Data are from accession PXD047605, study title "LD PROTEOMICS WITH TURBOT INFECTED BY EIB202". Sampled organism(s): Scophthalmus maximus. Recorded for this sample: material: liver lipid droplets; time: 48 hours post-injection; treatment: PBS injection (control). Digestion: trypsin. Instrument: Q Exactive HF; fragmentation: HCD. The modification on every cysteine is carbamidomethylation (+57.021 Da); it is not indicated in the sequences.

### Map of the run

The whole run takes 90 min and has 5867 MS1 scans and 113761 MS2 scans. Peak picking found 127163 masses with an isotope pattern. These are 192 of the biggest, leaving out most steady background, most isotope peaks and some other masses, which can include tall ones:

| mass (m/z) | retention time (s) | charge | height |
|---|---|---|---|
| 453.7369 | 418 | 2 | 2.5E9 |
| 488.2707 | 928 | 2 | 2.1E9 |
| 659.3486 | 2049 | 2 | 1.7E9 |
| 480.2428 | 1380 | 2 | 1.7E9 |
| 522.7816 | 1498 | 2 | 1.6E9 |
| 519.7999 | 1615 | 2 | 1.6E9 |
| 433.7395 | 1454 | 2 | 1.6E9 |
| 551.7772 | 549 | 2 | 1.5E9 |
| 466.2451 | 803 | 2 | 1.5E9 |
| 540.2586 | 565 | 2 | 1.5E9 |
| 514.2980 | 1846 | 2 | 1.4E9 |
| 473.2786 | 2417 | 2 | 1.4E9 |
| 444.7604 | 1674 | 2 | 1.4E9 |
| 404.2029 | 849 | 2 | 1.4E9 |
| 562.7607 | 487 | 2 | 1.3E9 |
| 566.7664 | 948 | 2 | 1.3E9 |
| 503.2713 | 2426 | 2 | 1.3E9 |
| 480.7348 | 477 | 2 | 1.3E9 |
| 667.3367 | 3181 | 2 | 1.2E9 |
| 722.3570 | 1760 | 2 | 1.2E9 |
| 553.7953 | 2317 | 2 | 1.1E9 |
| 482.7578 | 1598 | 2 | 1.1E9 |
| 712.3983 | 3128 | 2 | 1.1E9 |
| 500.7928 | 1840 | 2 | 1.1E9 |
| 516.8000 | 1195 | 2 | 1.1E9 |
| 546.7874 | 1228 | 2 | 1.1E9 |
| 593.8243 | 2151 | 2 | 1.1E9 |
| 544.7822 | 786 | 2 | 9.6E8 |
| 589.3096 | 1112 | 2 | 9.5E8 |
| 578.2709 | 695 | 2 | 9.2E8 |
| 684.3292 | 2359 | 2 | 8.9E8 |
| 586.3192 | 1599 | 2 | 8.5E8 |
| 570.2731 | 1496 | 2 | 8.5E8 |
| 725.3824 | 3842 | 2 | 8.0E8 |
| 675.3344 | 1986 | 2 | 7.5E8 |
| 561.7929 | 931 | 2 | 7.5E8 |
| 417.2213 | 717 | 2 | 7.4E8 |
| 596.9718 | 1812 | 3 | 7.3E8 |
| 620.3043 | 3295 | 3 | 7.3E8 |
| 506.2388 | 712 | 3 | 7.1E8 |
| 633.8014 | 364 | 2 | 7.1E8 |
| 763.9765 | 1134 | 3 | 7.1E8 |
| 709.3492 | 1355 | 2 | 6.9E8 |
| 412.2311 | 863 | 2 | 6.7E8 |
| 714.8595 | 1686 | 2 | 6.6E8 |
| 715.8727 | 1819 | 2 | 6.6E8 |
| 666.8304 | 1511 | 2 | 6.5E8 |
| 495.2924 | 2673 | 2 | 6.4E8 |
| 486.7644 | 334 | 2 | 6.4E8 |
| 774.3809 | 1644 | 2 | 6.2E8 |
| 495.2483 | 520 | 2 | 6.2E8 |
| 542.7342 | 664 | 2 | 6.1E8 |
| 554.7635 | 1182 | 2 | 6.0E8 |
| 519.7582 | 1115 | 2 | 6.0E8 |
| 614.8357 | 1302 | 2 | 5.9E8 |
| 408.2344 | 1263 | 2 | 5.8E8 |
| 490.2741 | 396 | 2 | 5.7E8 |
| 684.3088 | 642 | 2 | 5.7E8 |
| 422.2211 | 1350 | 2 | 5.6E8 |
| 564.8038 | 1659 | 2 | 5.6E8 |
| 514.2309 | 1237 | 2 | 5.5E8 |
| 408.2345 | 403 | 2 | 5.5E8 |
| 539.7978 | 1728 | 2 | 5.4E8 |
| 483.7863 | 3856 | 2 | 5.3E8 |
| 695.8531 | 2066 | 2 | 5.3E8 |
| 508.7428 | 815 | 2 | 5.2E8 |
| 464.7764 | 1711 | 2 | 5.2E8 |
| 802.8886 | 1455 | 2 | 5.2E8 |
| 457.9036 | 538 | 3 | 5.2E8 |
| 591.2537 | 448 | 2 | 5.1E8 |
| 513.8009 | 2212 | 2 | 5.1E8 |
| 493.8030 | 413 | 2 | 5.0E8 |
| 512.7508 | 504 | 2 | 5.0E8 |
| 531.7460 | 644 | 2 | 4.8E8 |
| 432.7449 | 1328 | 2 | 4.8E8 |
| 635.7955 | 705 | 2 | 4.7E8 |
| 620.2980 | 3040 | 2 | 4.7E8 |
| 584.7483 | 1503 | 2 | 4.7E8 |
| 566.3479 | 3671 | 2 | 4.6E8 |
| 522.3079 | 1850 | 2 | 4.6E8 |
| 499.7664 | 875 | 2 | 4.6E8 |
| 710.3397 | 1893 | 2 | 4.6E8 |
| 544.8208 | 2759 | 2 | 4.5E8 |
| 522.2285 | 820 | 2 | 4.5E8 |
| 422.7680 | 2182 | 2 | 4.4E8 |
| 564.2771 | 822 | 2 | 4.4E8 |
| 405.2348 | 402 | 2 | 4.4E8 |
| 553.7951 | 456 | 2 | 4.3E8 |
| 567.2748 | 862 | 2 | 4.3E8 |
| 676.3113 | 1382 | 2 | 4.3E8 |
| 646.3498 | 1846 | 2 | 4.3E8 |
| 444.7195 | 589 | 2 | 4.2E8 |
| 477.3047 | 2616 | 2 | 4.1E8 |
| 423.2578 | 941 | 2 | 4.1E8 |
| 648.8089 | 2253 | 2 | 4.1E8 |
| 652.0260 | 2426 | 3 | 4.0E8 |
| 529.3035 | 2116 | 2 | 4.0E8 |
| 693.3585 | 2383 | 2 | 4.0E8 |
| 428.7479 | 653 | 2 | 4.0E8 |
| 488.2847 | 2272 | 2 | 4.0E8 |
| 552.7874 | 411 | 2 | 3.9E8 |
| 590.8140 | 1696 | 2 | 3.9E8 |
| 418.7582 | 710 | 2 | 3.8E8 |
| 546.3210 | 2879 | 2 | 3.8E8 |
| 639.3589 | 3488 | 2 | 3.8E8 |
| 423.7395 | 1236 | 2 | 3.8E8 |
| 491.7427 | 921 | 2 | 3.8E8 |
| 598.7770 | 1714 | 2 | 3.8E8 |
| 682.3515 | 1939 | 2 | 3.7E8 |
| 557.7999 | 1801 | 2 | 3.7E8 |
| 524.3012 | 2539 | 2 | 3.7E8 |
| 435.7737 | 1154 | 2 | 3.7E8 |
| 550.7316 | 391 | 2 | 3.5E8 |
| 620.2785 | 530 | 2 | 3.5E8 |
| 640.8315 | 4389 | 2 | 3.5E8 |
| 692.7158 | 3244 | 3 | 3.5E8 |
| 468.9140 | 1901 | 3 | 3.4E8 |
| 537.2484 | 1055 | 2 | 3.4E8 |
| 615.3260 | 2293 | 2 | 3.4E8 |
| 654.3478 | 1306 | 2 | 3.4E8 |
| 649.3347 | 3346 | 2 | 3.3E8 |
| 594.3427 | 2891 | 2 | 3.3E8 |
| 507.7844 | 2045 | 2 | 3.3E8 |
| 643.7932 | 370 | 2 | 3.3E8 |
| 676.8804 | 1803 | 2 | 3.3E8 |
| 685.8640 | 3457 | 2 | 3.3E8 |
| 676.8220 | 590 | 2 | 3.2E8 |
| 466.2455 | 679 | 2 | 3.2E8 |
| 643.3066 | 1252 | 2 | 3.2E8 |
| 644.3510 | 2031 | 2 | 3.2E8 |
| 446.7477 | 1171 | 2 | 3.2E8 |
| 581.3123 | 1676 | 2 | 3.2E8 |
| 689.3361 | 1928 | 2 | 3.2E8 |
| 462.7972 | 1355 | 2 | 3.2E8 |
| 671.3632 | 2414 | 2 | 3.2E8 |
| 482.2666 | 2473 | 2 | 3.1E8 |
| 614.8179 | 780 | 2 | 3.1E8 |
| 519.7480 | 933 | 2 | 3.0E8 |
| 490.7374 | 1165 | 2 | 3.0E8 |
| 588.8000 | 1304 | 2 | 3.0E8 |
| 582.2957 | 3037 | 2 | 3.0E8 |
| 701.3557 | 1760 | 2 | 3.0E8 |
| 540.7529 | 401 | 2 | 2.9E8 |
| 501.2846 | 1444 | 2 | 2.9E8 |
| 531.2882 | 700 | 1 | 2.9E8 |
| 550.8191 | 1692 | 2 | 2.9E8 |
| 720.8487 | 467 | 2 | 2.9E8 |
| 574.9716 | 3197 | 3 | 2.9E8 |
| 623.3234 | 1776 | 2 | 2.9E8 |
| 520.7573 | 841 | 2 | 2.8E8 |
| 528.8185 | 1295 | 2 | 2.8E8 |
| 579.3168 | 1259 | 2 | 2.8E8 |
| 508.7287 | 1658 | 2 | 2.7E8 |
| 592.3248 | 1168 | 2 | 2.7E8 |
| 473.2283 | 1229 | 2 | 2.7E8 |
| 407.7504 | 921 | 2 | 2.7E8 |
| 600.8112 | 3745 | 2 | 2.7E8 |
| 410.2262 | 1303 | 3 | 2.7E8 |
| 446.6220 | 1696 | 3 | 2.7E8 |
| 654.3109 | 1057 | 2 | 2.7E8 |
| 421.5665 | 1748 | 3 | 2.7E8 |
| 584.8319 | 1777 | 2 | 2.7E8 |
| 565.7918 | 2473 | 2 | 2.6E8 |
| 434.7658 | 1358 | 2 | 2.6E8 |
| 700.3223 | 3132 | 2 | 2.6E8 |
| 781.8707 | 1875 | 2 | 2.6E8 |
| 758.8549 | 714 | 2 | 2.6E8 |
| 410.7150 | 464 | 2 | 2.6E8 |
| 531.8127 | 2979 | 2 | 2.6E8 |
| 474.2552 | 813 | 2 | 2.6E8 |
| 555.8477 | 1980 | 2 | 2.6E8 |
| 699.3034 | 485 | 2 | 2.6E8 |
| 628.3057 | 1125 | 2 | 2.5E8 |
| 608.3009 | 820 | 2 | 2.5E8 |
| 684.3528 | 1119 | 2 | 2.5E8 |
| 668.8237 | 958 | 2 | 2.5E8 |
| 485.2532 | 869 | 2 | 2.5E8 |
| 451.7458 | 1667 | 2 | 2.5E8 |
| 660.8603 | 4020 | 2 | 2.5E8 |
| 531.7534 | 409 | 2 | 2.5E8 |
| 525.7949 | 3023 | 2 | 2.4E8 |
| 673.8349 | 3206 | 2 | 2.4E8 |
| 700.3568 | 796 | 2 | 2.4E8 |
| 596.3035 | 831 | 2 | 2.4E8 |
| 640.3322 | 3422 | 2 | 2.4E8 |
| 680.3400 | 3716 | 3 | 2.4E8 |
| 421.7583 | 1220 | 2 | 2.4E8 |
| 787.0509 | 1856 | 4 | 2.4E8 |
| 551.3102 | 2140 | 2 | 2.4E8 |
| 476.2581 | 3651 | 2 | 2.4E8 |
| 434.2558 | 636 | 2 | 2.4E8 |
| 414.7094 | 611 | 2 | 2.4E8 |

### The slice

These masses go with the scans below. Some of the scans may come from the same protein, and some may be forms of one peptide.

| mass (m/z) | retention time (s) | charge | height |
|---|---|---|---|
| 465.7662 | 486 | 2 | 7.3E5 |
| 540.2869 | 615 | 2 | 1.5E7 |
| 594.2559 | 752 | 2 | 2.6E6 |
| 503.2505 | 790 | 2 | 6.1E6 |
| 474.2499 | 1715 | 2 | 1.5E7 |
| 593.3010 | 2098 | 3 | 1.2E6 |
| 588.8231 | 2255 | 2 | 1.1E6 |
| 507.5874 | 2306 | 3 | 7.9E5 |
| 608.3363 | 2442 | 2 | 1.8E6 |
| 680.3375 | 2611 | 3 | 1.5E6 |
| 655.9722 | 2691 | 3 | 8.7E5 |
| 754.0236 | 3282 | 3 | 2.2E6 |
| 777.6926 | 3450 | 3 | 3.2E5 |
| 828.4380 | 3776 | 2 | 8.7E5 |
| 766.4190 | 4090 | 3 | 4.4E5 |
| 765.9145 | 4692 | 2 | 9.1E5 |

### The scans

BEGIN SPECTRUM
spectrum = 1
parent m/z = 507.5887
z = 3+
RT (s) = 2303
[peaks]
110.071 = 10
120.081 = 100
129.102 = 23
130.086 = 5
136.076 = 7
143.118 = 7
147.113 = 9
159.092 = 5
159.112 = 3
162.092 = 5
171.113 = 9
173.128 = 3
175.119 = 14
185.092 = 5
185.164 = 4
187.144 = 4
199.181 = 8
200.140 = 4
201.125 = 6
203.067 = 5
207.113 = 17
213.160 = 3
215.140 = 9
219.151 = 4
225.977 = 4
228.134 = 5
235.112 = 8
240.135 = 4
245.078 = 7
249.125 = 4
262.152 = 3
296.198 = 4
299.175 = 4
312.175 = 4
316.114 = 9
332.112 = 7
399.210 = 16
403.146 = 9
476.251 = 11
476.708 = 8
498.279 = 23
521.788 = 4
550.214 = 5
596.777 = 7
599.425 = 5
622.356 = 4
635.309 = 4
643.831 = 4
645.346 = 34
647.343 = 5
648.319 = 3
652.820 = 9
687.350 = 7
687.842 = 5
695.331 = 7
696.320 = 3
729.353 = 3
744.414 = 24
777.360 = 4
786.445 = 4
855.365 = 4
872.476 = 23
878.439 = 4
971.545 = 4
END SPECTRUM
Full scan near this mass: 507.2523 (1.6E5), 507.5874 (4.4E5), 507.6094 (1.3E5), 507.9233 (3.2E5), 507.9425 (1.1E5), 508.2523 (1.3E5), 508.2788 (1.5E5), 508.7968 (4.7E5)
Peak annotations: 175.119: y1 +R | 312.175: y2 +H | 399.210: y3 +S | 498.279: y4 +V | 645.346: y5 +F | 744.414: y6 +V | 872.476: y7 +Q | 971.545: y8 +V | 521.788: y9^2 +A | 643.831: y11^2 +DE | 687.350: y12^2 +S | 235.112: b2 +FS | 550.214: b5 +DEA | 635.309: y11-NH3^2 | 207.113: a2 | 143.118: internal-AV-CO | 171.113: internal-AV | 200.140: internal-VQ-CO | 203.067: internal-SD | 228.134: internal-VQ | 245.078: internal-DE | 316.114: internal-DEA | 332.112: internal-SDE | 403.146: internal-SDEA | 110.071: H immonium | 120.081: F immonium
Top candidate: FSDEAVQVFVSHR
Certainty: 0.99
Could also be: nothing close
From: Leukotriene A(4) hydrolase (SMAX5B_012283, A0A2U9B3E9)

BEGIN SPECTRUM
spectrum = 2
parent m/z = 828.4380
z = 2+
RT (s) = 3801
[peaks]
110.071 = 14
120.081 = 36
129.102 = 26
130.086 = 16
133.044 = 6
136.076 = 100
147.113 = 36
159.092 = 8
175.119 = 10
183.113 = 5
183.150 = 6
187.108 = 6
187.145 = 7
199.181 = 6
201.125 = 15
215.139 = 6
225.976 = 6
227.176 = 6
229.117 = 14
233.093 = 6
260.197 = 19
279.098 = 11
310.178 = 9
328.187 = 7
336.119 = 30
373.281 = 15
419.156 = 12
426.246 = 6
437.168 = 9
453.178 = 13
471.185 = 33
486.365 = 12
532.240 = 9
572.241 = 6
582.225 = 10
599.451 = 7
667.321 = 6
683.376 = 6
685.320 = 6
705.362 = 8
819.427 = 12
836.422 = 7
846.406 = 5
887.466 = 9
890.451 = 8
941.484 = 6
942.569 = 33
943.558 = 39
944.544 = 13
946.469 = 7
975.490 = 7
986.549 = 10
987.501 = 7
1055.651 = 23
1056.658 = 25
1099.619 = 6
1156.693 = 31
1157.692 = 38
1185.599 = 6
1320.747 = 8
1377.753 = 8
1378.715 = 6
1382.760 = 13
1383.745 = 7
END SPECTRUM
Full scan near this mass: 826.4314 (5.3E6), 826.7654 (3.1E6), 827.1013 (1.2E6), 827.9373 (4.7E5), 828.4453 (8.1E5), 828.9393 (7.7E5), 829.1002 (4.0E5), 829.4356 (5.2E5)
Peak annotations: no assignments
Top candidate: none found

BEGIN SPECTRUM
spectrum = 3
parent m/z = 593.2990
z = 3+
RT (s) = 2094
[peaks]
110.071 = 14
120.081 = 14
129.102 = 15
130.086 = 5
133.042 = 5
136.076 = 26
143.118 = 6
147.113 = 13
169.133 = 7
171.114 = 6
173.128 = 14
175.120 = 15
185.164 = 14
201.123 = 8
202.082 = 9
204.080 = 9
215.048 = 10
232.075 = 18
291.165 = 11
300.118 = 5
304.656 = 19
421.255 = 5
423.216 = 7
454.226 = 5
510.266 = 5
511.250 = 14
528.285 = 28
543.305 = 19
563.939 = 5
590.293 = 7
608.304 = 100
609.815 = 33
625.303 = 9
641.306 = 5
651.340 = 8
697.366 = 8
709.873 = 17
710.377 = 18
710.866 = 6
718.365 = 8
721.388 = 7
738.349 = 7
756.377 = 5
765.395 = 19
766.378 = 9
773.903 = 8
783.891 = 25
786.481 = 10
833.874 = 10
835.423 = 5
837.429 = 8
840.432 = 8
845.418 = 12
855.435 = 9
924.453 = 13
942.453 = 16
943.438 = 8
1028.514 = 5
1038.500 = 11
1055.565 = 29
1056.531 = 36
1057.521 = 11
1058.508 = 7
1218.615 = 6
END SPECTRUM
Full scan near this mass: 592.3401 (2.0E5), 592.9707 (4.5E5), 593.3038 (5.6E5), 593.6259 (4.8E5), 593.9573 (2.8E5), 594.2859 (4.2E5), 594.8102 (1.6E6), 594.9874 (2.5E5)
Peak annotations: 147.113: y1 +K | 291.165: y3 +SG | 454.226: y4 +Y | 511.250: y5 +G | 608.304: y6 +P | 304.656: y6^2 | 721.388: y7 +L | 835.423: y8 +N | 171.114: b2 +VA | 421.255: b4 +LH | 697.366: b6 +FE | 855.435: b8 +SA | 942.453: b9 +S | 1056.531: b10 +N | 129.102: y1-H2O | 130.086: y1-NH3 | 590.293: y6-H2O | 738.349: y14-H2O^2 | 766.378: b7-H2O | 837.429: b8-H2O | 924.453: b9-H2O | 1038.500: b10-H2O | 625.303: b12-NH3^2 | 143.118: a2 | 1028.514: a10 | 202.082: internal-SN | 110.071: H immonium | 120.081: F immonium | 136.076: Y immonium
Top candidate: VALHFESASNLPGYSGK at M+1
Certainty: 0.80
Could also be: VALHFESASN[Deamidated]LPGYSGK, probability 0.05
A deamidated peptide is hard to tell from a heavier isotope of the unmodified one.
From: Long-chain-fatty-acid--CoA ligase (SMAX5B_019103, A0A2U9C9T3)

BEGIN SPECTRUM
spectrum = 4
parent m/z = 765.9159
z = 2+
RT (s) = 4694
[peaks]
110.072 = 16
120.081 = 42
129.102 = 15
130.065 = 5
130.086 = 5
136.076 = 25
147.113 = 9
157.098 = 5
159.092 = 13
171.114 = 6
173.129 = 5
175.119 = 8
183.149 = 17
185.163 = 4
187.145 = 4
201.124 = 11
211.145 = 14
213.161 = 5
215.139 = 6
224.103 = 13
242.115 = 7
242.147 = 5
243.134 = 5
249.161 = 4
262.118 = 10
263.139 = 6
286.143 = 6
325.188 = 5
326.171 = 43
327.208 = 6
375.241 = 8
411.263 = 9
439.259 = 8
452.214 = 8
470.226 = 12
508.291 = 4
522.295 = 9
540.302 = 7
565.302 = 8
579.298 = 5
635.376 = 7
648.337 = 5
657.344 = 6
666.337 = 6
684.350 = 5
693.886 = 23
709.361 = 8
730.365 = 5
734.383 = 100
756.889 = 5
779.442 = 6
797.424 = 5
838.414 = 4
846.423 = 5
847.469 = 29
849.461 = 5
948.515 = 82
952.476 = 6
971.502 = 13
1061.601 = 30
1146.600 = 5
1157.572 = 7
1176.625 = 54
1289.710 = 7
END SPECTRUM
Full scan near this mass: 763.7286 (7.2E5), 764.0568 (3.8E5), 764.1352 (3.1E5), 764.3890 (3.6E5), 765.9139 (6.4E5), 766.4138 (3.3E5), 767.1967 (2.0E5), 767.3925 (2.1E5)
Peak annotations: 175.119: y1 +R | 734.383: y6 | 847.469: y7 +L | 948.515: y8 +T | 1061.601: y9 +I | 1176.625: y10 +D | 1289.710: y11 +L | 693.886: y12^2 +P | 242.115: b3 +GSP | 470.226: b5 +LD | 684.350: b7 +IT | 522.295: y9-H2O^2 | 224.103: b3-H2O | 452.214: b5-H2O | 565.302: b6-H2O | 173.129: internal-LS-CO | 183.149: internal-PL-CO | 187.145: internal-IT-CO | 201.124: internal-LS | 211.145: internal-PL | 215.139: internal-IT | 326.171: internal-PLD | 439.259: internal-PLDI | 540.302: internal-PLDIT | 120.081: F immonium
Top candidate: GSPLDITLPFDLSR
Certainty: 0.99
Could also be: nothing close
From: Leukotriene A(4) hydrolase (SMAX5B_012283, A0A2U9B3E9)

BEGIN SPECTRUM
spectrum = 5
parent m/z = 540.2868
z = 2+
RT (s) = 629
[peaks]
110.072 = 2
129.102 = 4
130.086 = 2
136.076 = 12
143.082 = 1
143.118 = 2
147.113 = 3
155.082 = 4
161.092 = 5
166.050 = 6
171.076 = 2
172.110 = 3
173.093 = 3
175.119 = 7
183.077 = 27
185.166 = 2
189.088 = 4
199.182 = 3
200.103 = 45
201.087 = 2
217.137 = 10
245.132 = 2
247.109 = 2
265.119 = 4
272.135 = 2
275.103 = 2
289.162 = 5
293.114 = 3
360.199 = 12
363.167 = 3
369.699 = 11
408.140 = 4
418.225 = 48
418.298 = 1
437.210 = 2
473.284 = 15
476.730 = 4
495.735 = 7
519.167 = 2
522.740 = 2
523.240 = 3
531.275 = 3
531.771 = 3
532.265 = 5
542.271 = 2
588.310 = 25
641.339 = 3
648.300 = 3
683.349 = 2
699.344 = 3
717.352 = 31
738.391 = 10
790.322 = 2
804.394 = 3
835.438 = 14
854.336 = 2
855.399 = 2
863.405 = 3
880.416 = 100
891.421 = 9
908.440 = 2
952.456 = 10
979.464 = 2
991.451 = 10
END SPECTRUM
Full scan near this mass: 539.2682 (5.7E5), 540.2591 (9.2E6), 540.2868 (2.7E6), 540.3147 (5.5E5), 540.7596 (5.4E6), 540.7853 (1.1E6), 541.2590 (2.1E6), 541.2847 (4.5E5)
Peak annotations: no assignments
Top candidate: not identified
Some peaks fit a peptide that may have been co-isolated: AQYEDIANR (2+, m/z 540.26): 175.119: y1 | 200.103: b2 | 289.162: y2 | 360.199: y3 | 363.167: b3 | 473.284: y4 | 588.310: y5 | 717.352: y6 | 880.416: y7

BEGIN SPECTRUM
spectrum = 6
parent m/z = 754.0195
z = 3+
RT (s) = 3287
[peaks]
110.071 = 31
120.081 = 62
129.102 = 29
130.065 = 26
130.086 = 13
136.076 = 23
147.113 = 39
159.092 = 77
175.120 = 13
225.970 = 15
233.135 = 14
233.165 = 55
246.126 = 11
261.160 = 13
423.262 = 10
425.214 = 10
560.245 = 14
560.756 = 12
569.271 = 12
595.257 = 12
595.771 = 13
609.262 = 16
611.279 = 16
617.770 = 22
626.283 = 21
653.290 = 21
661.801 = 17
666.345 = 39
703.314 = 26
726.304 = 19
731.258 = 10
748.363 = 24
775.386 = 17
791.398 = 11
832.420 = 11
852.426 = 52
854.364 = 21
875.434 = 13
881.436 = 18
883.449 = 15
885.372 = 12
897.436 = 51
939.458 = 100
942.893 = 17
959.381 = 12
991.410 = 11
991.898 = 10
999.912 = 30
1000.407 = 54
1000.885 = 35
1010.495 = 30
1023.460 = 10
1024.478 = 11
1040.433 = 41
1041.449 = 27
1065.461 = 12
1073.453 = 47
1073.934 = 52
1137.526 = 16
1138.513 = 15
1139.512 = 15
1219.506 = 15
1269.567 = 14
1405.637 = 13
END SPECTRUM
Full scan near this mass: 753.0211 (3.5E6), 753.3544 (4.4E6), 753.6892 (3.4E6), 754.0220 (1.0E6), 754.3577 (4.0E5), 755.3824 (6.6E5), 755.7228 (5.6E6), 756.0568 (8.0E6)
Peak annotations: no assignments
Top candidate: not identified

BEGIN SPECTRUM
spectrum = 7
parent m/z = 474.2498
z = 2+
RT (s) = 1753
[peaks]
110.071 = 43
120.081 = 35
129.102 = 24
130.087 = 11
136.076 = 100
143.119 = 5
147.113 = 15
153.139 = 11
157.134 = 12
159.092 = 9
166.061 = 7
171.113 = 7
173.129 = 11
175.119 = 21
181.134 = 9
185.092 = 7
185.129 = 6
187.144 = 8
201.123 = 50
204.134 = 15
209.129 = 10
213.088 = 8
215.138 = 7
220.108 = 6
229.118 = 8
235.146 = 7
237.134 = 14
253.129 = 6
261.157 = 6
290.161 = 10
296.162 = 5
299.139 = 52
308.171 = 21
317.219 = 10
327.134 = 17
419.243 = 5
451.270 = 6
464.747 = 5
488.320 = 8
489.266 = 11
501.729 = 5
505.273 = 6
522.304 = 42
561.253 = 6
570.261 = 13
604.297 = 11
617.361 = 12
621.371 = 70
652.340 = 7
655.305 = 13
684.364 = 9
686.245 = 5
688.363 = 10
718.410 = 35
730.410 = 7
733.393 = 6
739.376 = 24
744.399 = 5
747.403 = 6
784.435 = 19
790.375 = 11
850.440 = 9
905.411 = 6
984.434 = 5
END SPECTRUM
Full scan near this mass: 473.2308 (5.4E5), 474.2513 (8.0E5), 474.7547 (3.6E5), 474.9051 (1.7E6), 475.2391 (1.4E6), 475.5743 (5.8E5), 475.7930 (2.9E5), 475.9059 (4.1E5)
Peak annotations: 175.119: y1 +R | 451.270: y3 +LY | 522.304: y4 +A | 621.371: y5 +V | 784.435: y6 +Y | 327.134: b2 +YY | 505.273: y4-NH3 | 299.139: a2 | 136.076: Y immonium
Top candidate: YYVALYR
Certainty: 0.90
Could also be: nothing close
From: CCAAT/enhancer-binding protein zeta (CEBPZ, A0A2U9CWE2)

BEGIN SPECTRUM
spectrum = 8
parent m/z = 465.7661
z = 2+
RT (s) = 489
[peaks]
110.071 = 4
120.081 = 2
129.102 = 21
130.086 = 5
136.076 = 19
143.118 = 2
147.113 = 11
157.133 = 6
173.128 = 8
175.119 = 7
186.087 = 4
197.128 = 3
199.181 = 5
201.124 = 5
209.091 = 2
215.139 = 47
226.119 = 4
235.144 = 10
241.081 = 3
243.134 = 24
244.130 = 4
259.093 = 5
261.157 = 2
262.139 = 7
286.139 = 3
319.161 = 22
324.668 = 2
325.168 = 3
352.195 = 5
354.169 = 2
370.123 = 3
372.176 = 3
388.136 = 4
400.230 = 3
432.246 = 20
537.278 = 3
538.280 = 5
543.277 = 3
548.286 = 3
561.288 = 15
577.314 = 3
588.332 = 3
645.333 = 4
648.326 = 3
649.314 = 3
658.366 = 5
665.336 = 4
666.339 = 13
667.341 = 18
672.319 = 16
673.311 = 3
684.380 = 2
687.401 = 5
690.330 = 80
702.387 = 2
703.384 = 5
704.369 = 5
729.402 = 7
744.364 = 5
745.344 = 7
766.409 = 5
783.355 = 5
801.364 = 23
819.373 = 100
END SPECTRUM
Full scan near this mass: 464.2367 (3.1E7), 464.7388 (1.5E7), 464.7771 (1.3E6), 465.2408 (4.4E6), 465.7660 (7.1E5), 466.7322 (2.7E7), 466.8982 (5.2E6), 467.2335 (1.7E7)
Peak annotations: 147.113: y1 +K | 262.139: y2 +D | 432.246: y4 +GL | 561.288: y5 +E | 129.102: y1-H2O | 130.086: y1-NH3 | 244.130: y2-H2O | 543.277: y5-H2O | 766.409: b7-H2O
Top candidate: QIKEGLDK
Certainty: 0.75
Could also be: something else, probability 0.25

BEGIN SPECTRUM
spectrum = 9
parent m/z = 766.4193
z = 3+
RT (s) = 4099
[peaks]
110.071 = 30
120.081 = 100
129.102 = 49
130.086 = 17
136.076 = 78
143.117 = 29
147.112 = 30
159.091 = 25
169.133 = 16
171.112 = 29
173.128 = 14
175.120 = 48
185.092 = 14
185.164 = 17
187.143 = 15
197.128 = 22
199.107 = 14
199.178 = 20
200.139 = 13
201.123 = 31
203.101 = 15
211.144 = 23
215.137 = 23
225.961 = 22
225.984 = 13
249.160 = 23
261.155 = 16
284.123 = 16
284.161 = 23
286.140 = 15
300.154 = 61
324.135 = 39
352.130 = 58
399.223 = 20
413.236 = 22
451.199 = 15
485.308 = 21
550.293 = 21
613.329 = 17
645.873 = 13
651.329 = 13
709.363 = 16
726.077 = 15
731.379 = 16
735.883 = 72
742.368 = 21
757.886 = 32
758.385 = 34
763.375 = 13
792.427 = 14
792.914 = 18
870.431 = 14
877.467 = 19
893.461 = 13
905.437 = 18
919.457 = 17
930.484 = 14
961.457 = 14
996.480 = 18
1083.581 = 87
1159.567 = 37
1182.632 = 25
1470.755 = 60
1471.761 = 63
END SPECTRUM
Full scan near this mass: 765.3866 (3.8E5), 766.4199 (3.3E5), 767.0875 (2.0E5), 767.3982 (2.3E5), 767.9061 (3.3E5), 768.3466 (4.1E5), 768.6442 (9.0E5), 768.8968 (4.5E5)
Peak annotations: 147.112: y1 +K | 613.329: y5 | 742.368: y6 +E | 1159.567: y10 | 1470.755: y13 +PTI | 735.883: y13^2 | 792.427: y14^2 +I | 893.461: y16^2 +TT | 171.112: b2 +LG | 300.154: b3 +E | 413.236: b4 +I | 129.102: y1-H2O | 130.086: y1-NH3 | 1083.581: y20-H2O^2 | 143.117: a2 | 399.223: internal-GEIV | 110.071: H immonium | 120.081: F immonium | 1471.761: y13 M+1
Top candidate: LGEIVTTIPTIGFNVETVEHK
Certainty: 0.99
Could also be: nothing close
From: a variant or close relative of Leukotriene A(4) hydrolase (SMAX5B_012283, A0A2U9B3E9)

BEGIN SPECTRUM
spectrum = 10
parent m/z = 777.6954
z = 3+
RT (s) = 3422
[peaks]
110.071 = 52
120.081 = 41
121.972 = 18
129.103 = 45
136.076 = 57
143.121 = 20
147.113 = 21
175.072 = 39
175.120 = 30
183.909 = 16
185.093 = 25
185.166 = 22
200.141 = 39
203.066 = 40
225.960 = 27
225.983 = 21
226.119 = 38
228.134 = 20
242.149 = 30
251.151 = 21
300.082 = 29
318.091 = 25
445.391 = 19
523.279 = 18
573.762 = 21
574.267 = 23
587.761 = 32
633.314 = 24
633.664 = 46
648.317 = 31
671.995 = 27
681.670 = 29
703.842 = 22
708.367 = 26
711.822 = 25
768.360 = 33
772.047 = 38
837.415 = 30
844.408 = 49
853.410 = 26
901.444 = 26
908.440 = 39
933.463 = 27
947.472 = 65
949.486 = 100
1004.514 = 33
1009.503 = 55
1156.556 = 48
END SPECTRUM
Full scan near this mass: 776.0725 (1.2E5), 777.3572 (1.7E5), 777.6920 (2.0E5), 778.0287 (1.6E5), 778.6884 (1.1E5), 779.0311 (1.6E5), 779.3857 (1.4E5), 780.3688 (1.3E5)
Peak annotations: no assignments
Top candidate: unassigned

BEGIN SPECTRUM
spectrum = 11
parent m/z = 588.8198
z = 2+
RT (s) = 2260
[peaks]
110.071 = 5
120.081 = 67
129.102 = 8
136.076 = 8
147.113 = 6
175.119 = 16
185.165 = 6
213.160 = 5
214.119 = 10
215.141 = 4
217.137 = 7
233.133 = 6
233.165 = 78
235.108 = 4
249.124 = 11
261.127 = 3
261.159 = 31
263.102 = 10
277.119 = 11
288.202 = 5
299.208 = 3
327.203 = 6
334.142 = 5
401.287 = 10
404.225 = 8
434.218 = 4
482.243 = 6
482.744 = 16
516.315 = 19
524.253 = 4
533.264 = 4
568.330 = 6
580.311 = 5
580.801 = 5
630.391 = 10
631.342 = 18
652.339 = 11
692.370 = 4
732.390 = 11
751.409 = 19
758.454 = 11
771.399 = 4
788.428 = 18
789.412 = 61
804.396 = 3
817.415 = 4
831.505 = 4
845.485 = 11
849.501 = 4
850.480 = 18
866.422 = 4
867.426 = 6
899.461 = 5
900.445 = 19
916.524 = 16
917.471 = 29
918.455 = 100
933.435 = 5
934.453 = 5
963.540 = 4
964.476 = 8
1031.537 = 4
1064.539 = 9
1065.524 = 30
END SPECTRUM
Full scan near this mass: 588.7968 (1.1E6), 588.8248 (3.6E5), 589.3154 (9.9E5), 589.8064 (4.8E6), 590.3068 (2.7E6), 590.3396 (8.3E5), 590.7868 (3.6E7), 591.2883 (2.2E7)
Peak annotations: 175.119: y1 +R | 758.454: y7 | 916.524: y9 +SA | 261.127: b2 +M[Oxidation]L | 732.390: b7 | 789.412: b8 +G | 771.399: b8-H2O | 233.133: a2 | 580.311: precursor-NH3^2
Top candidate: M[Oxidation]LSALLSGVNR
Certainty: 0.40
Could also be: something else, probability 0.60
From: CCAAT/enhancer-binding protein zeta (CEBPZ, A0A2U9CWE2), if the peptide is right
Apparently also in the isolation window: IFEGTNDILR (2+, m/z 589.32): 261.159: b2 | 288.202: y2 | 401.287: y3 | 516.315: y4 | 788.428: y7 | 917.471: y8 | 1064.539: y9

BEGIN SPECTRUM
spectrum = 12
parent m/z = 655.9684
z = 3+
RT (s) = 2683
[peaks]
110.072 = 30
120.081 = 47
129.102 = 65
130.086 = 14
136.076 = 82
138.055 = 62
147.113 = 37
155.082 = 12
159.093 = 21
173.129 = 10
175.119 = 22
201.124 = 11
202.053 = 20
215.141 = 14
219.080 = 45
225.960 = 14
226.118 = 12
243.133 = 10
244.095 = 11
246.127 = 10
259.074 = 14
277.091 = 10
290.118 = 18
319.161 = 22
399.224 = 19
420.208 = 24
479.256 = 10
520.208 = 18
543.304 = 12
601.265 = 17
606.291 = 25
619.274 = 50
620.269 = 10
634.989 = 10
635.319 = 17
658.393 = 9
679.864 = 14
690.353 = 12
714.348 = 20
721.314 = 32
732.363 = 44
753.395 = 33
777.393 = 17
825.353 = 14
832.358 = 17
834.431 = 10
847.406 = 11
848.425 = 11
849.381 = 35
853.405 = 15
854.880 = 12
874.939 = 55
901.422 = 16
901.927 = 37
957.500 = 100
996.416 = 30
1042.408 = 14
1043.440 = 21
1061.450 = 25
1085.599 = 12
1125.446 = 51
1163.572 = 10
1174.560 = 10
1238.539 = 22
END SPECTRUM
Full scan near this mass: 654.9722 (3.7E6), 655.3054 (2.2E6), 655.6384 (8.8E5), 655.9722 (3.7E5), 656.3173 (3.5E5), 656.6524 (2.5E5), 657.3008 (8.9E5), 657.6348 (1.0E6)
Peak annotations: no assignments
Top candidate: no reliable match

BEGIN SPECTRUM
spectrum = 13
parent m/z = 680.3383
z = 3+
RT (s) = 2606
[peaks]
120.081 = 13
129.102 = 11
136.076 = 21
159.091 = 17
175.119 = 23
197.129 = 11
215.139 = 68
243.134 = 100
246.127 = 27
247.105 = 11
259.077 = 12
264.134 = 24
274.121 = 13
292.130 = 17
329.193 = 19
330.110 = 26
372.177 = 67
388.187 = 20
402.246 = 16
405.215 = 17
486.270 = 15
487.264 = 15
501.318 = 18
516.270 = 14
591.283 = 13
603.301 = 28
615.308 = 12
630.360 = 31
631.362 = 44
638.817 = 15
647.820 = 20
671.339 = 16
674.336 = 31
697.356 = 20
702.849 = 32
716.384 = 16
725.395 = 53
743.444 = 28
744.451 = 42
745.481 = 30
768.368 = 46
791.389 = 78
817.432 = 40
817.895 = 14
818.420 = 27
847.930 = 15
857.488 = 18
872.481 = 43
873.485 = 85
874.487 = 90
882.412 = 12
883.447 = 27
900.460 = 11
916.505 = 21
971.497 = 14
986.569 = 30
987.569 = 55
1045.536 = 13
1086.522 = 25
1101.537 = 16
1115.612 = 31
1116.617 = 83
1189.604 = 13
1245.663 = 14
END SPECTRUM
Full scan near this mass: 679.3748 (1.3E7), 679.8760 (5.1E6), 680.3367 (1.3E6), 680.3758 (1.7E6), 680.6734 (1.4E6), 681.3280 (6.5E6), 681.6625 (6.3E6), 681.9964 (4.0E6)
Peak annotations: 175.119: y1 +R | 516.270: y4 +HGF | 603.301: y5 +S | 716.384: y6 +L | 817.432: y7 +T | 916.505: y8 +V | 1045.536: y9 +E | 1189.604: y11 +GS | 638.817: y12^2 +S | 674.336: y13^2 +A | 702.849: y14^2 +G | 768.368: y15^2 +M | 817.895: y16^2 +V | 292.130: b2 +QY | 405.215: b3 +L | 274.121: b2-H2O | 388.187: b3-NH3 | 486.270: b4-H2O | 264.134: a2 | 120.081: F immonium | 136.076: Y immonium
Top candidate: QYLVMGASGSEVTLSHGFR
Certainty: 0.99
Could also be: nothing close
From: Anaphylatoxin-like domain-containing protein (c5, A0A8D3DX00)
Apparently also in the isolation window: LEEIEIEVVQR (2+, m/z 678.87): 243.134: b2 | 372.177: b3 | 402.246: y3 | 501.318: y4 | 630.360: y5 | 743.444: y6 | 872.481: y7

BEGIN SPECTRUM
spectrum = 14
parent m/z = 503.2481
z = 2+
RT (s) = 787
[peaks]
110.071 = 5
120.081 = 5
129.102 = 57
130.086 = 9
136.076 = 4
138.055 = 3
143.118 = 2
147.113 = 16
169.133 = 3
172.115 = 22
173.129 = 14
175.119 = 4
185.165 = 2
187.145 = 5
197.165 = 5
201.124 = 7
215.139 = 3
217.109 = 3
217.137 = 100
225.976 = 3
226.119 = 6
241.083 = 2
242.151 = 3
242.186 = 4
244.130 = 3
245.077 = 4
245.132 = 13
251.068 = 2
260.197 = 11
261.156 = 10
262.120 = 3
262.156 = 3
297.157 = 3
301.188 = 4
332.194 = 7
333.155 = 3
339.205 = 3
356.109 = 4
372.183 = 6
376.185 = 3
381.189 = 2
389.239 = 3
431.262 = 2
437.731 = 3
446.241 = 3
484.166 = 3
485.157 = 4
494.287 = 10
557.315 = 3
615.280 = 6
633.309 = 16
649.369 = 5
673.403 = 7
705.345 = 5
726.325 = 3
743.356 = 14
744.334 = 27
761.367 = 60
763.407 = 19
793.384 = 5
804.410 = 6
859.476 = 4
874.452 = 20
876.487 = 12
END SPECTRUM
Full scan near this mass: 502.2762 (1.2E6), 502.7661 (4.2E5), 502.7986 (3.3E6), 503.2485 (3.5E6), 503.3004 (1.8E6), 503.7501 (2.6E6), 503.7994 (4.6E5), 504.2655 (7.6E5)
Peak annotations: 147.113: y1 +K | 260.197: y2 +L | 389.239: y3 +E | 633.309: y5 +ED | 761.367: y6 +Q | 381.189: y6^2 | 874.452: y7 +I | 437.731: y7^2 | 245.132: b2 +MI | 129.102: y1-H2O | 130.086: y1-NH3 | 743.356: y6-H2O | 744.334: y6-NH3 | 372.183: y6-H2O^2 | 217.137: a2 | 242.151: internal-IQ | 245.077: internal-ED
Top candidate: MIQEDELK
Certainty: 0.99
Could also be: nothing close
From: a variant or close relative of Leukotriene A(4) hydrolase (SMAX5B_012283, A0A2U9B3E9)
Apparently also in the isolation window: KLNFAVANK (2+, m/z 502.80): 242.186: b2 | 261.156: y2 | 332.194: y3 | 431.262: y4 | 649.369: y6 | 673.403: b6 | 763.407: y7 | 876.487: y8

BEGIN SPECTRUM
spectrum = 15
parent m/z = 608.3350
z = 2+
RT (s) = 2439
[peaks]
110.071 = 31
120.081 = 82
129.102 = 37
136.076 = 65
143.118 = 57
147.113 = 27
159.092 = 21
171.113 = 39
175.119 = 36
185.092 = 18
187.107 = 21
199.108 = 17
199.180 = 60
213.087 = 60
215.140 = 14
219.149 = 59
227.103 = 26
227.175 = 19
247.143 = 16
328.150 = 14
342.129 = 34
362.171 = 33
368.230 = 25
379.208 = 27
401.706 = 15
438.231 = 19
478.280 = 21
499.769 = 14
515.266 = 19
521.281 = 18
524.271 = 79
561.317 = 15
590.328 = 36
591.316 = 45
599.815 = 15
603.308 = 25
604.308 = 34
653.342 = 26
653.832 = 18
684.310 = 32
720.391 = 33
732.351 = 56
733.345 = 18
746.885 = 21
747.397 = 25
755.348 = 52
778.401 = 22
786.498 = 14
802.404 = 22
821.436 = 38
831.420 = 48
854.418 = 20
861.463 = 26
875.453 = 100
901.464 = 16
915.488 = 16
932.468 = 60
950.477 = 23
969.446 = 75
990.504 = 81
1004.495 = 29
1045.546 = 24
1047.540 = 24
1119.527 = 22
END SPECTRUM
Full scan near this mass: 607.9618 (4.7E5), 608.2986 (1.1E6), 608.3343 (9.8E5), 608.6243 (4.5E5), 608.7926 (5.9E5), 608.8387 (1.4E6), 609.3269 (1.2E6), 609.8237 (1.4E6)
Peak annotations: 175.119: y1 +R | 603.308: y5 | 732.351: y6 +E | 831.420: y7 +V | 932.468: y8 +T | 1045.546: y9 +L | 171.113: b2 +VA | 143.118: a2 | 599.815: precursor-NH3^2
Top candidate: VALTVEALEDR
Certainty: 0.99
Could also be: nothing close
From: Leukotriene A(4) hydrolase (SMAX5B_012283, A0A2U9B3E9)
Apparently also in the isolation window: GIPETPIFTDK (2+, m/z 609.32): 147.113: y1 | 720.391: y6 | 821.436: y7 | 950.477: y8 | 1047.540: y9

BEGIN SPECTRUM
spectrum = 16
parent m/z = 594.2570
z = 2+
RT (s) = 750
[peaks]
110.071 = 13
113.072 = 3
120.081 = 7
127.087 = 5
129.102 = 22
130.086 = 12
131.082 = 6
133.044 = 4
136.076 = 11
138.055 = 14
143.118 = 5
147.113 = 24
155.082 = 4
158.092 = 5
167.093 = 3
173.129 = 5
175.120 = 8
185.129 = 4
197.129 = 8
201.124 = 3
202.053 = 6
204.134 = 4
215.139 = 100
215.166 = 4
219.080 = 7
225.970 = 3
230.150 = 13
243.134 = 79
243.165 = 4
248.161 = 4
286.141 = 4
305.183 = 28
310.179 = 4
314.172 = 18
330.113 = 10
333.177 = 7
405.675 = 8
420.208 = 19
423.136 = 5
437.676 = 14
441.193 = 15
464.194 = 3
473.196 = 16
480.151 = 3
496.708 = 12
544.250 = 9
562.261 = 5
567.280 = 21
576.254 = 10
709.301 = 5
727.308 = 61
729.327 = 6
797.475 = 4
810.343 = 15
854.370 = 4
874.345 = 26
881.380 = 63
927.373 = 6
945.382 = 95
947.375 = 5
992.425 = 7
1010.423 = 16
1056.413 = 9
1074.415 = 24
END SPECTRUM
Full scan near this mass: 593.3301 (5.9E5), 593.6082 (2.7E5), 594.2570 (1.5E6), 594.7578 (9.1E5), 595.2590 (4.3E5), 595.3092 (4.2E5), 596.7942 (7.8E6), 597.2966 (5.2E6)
Peak annotations: 147.113: y1 +K | 248.161: y2 +T | 305.183: y3 +G | 420.208: y4 +D | 567.280: y5 +F | 727.308: y6 +C | 874.345: y7 +M[Oxidation] | 437.676: y7^2 | 945.382: y8 +A | 473.196: y8^2 | 1074.415: y9 +E | 243.134: b2 +LE | 314.172: b3 +A | 129.102: y1-H2O | 130.086: y1-NH3 | 230.150: y2-H2O | 709.301: y6-H2O | 810.343: y7-CH4SO | 405.675: y7-CH4SO^2 | 881.380: y8-CH4SO | 927.373: y8-H2O | 441.193: y8-CH4SO^2 | 464.194: y8-H2O^2 | 1010.423: y9-CH4SO | 1056.413: y9-H2O | 215.139: a2 | 562.261: precursor-CH4SO^2 | 219.080: internal-AM[Oxidation] | 423.136: internal-CFD | 120.081: F immonium | 133.044: C(cam) immonium
Top candidate: LEAM[Oxidation]CFDGTK
Certainty: 0.99
Could also be: nothing close
From: Eukaryotic translation initiation factor 4C (eif1axb, A0A8D3ACG7)

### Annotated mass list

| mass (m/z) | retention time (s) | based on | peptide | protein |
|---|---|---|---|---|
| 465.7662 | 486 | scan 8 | QIKEGLDK (uncertain) | - |
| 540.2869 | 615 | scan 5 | no label | - |
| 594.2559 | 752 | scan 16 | LEAM[Oxidation]CFDGTK | eif1axb |
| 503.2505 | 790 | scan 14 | MIQEDELK | a variant or close relative of Leukotriene A(4) hydrolase (A0A2U9B3E9) |
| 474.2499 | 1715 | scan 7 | YYVALYR | CEBPZ |
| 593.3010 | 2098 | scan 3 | VALHFESASNLPGYSGK at M+1 (uncertain) | Long-chain-fatty-acid--CoA ligase (A0A2U9C9T3) |
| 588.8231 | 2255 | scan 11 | M[Oxidation]LSALLSGVNR (only a guess) | CEBPZ, if the peptide is right |
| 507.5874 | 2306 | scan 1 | FSDEAVQVFVSHR | Leukotriene A(4) hydrolase (A0A2U9B3E9) |
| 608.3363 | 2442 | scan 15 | VALTVEALEDR | Leukotriene A(4) hydrolase (A0A2U9B3E9) |
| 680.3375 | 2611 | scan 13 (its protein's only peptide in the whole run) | QYLVMGASGSEVTLSHGFR | Anaphylatoxin-like domain-containing protein (A0A8D3DX00) (rests on one peptide) |
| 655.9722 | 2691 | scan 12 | no label | - |
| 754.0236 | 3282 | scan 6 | no label | - |
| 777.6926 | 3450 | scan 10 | no label | - |
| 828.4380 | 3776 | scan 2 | no label | - |
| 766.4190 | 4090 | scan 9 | LGEIVTTIPTIGFNVETVEHK | a variant or close relative of Leukotriene A(4) hydrolase (A0A2U9B3E9) |
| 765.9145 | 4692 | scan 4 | GSPLDITLPFDLSR | Leukotriene A(4) hydrolase (A0A2U9B3E9) |

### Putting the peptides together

- Scans 1, 4, 9, 14 and 15: 5 peptides of Leukotriene A(4) hydrolase (SMAX5B_012283, A0A2U9B3E9) or of its close relatives.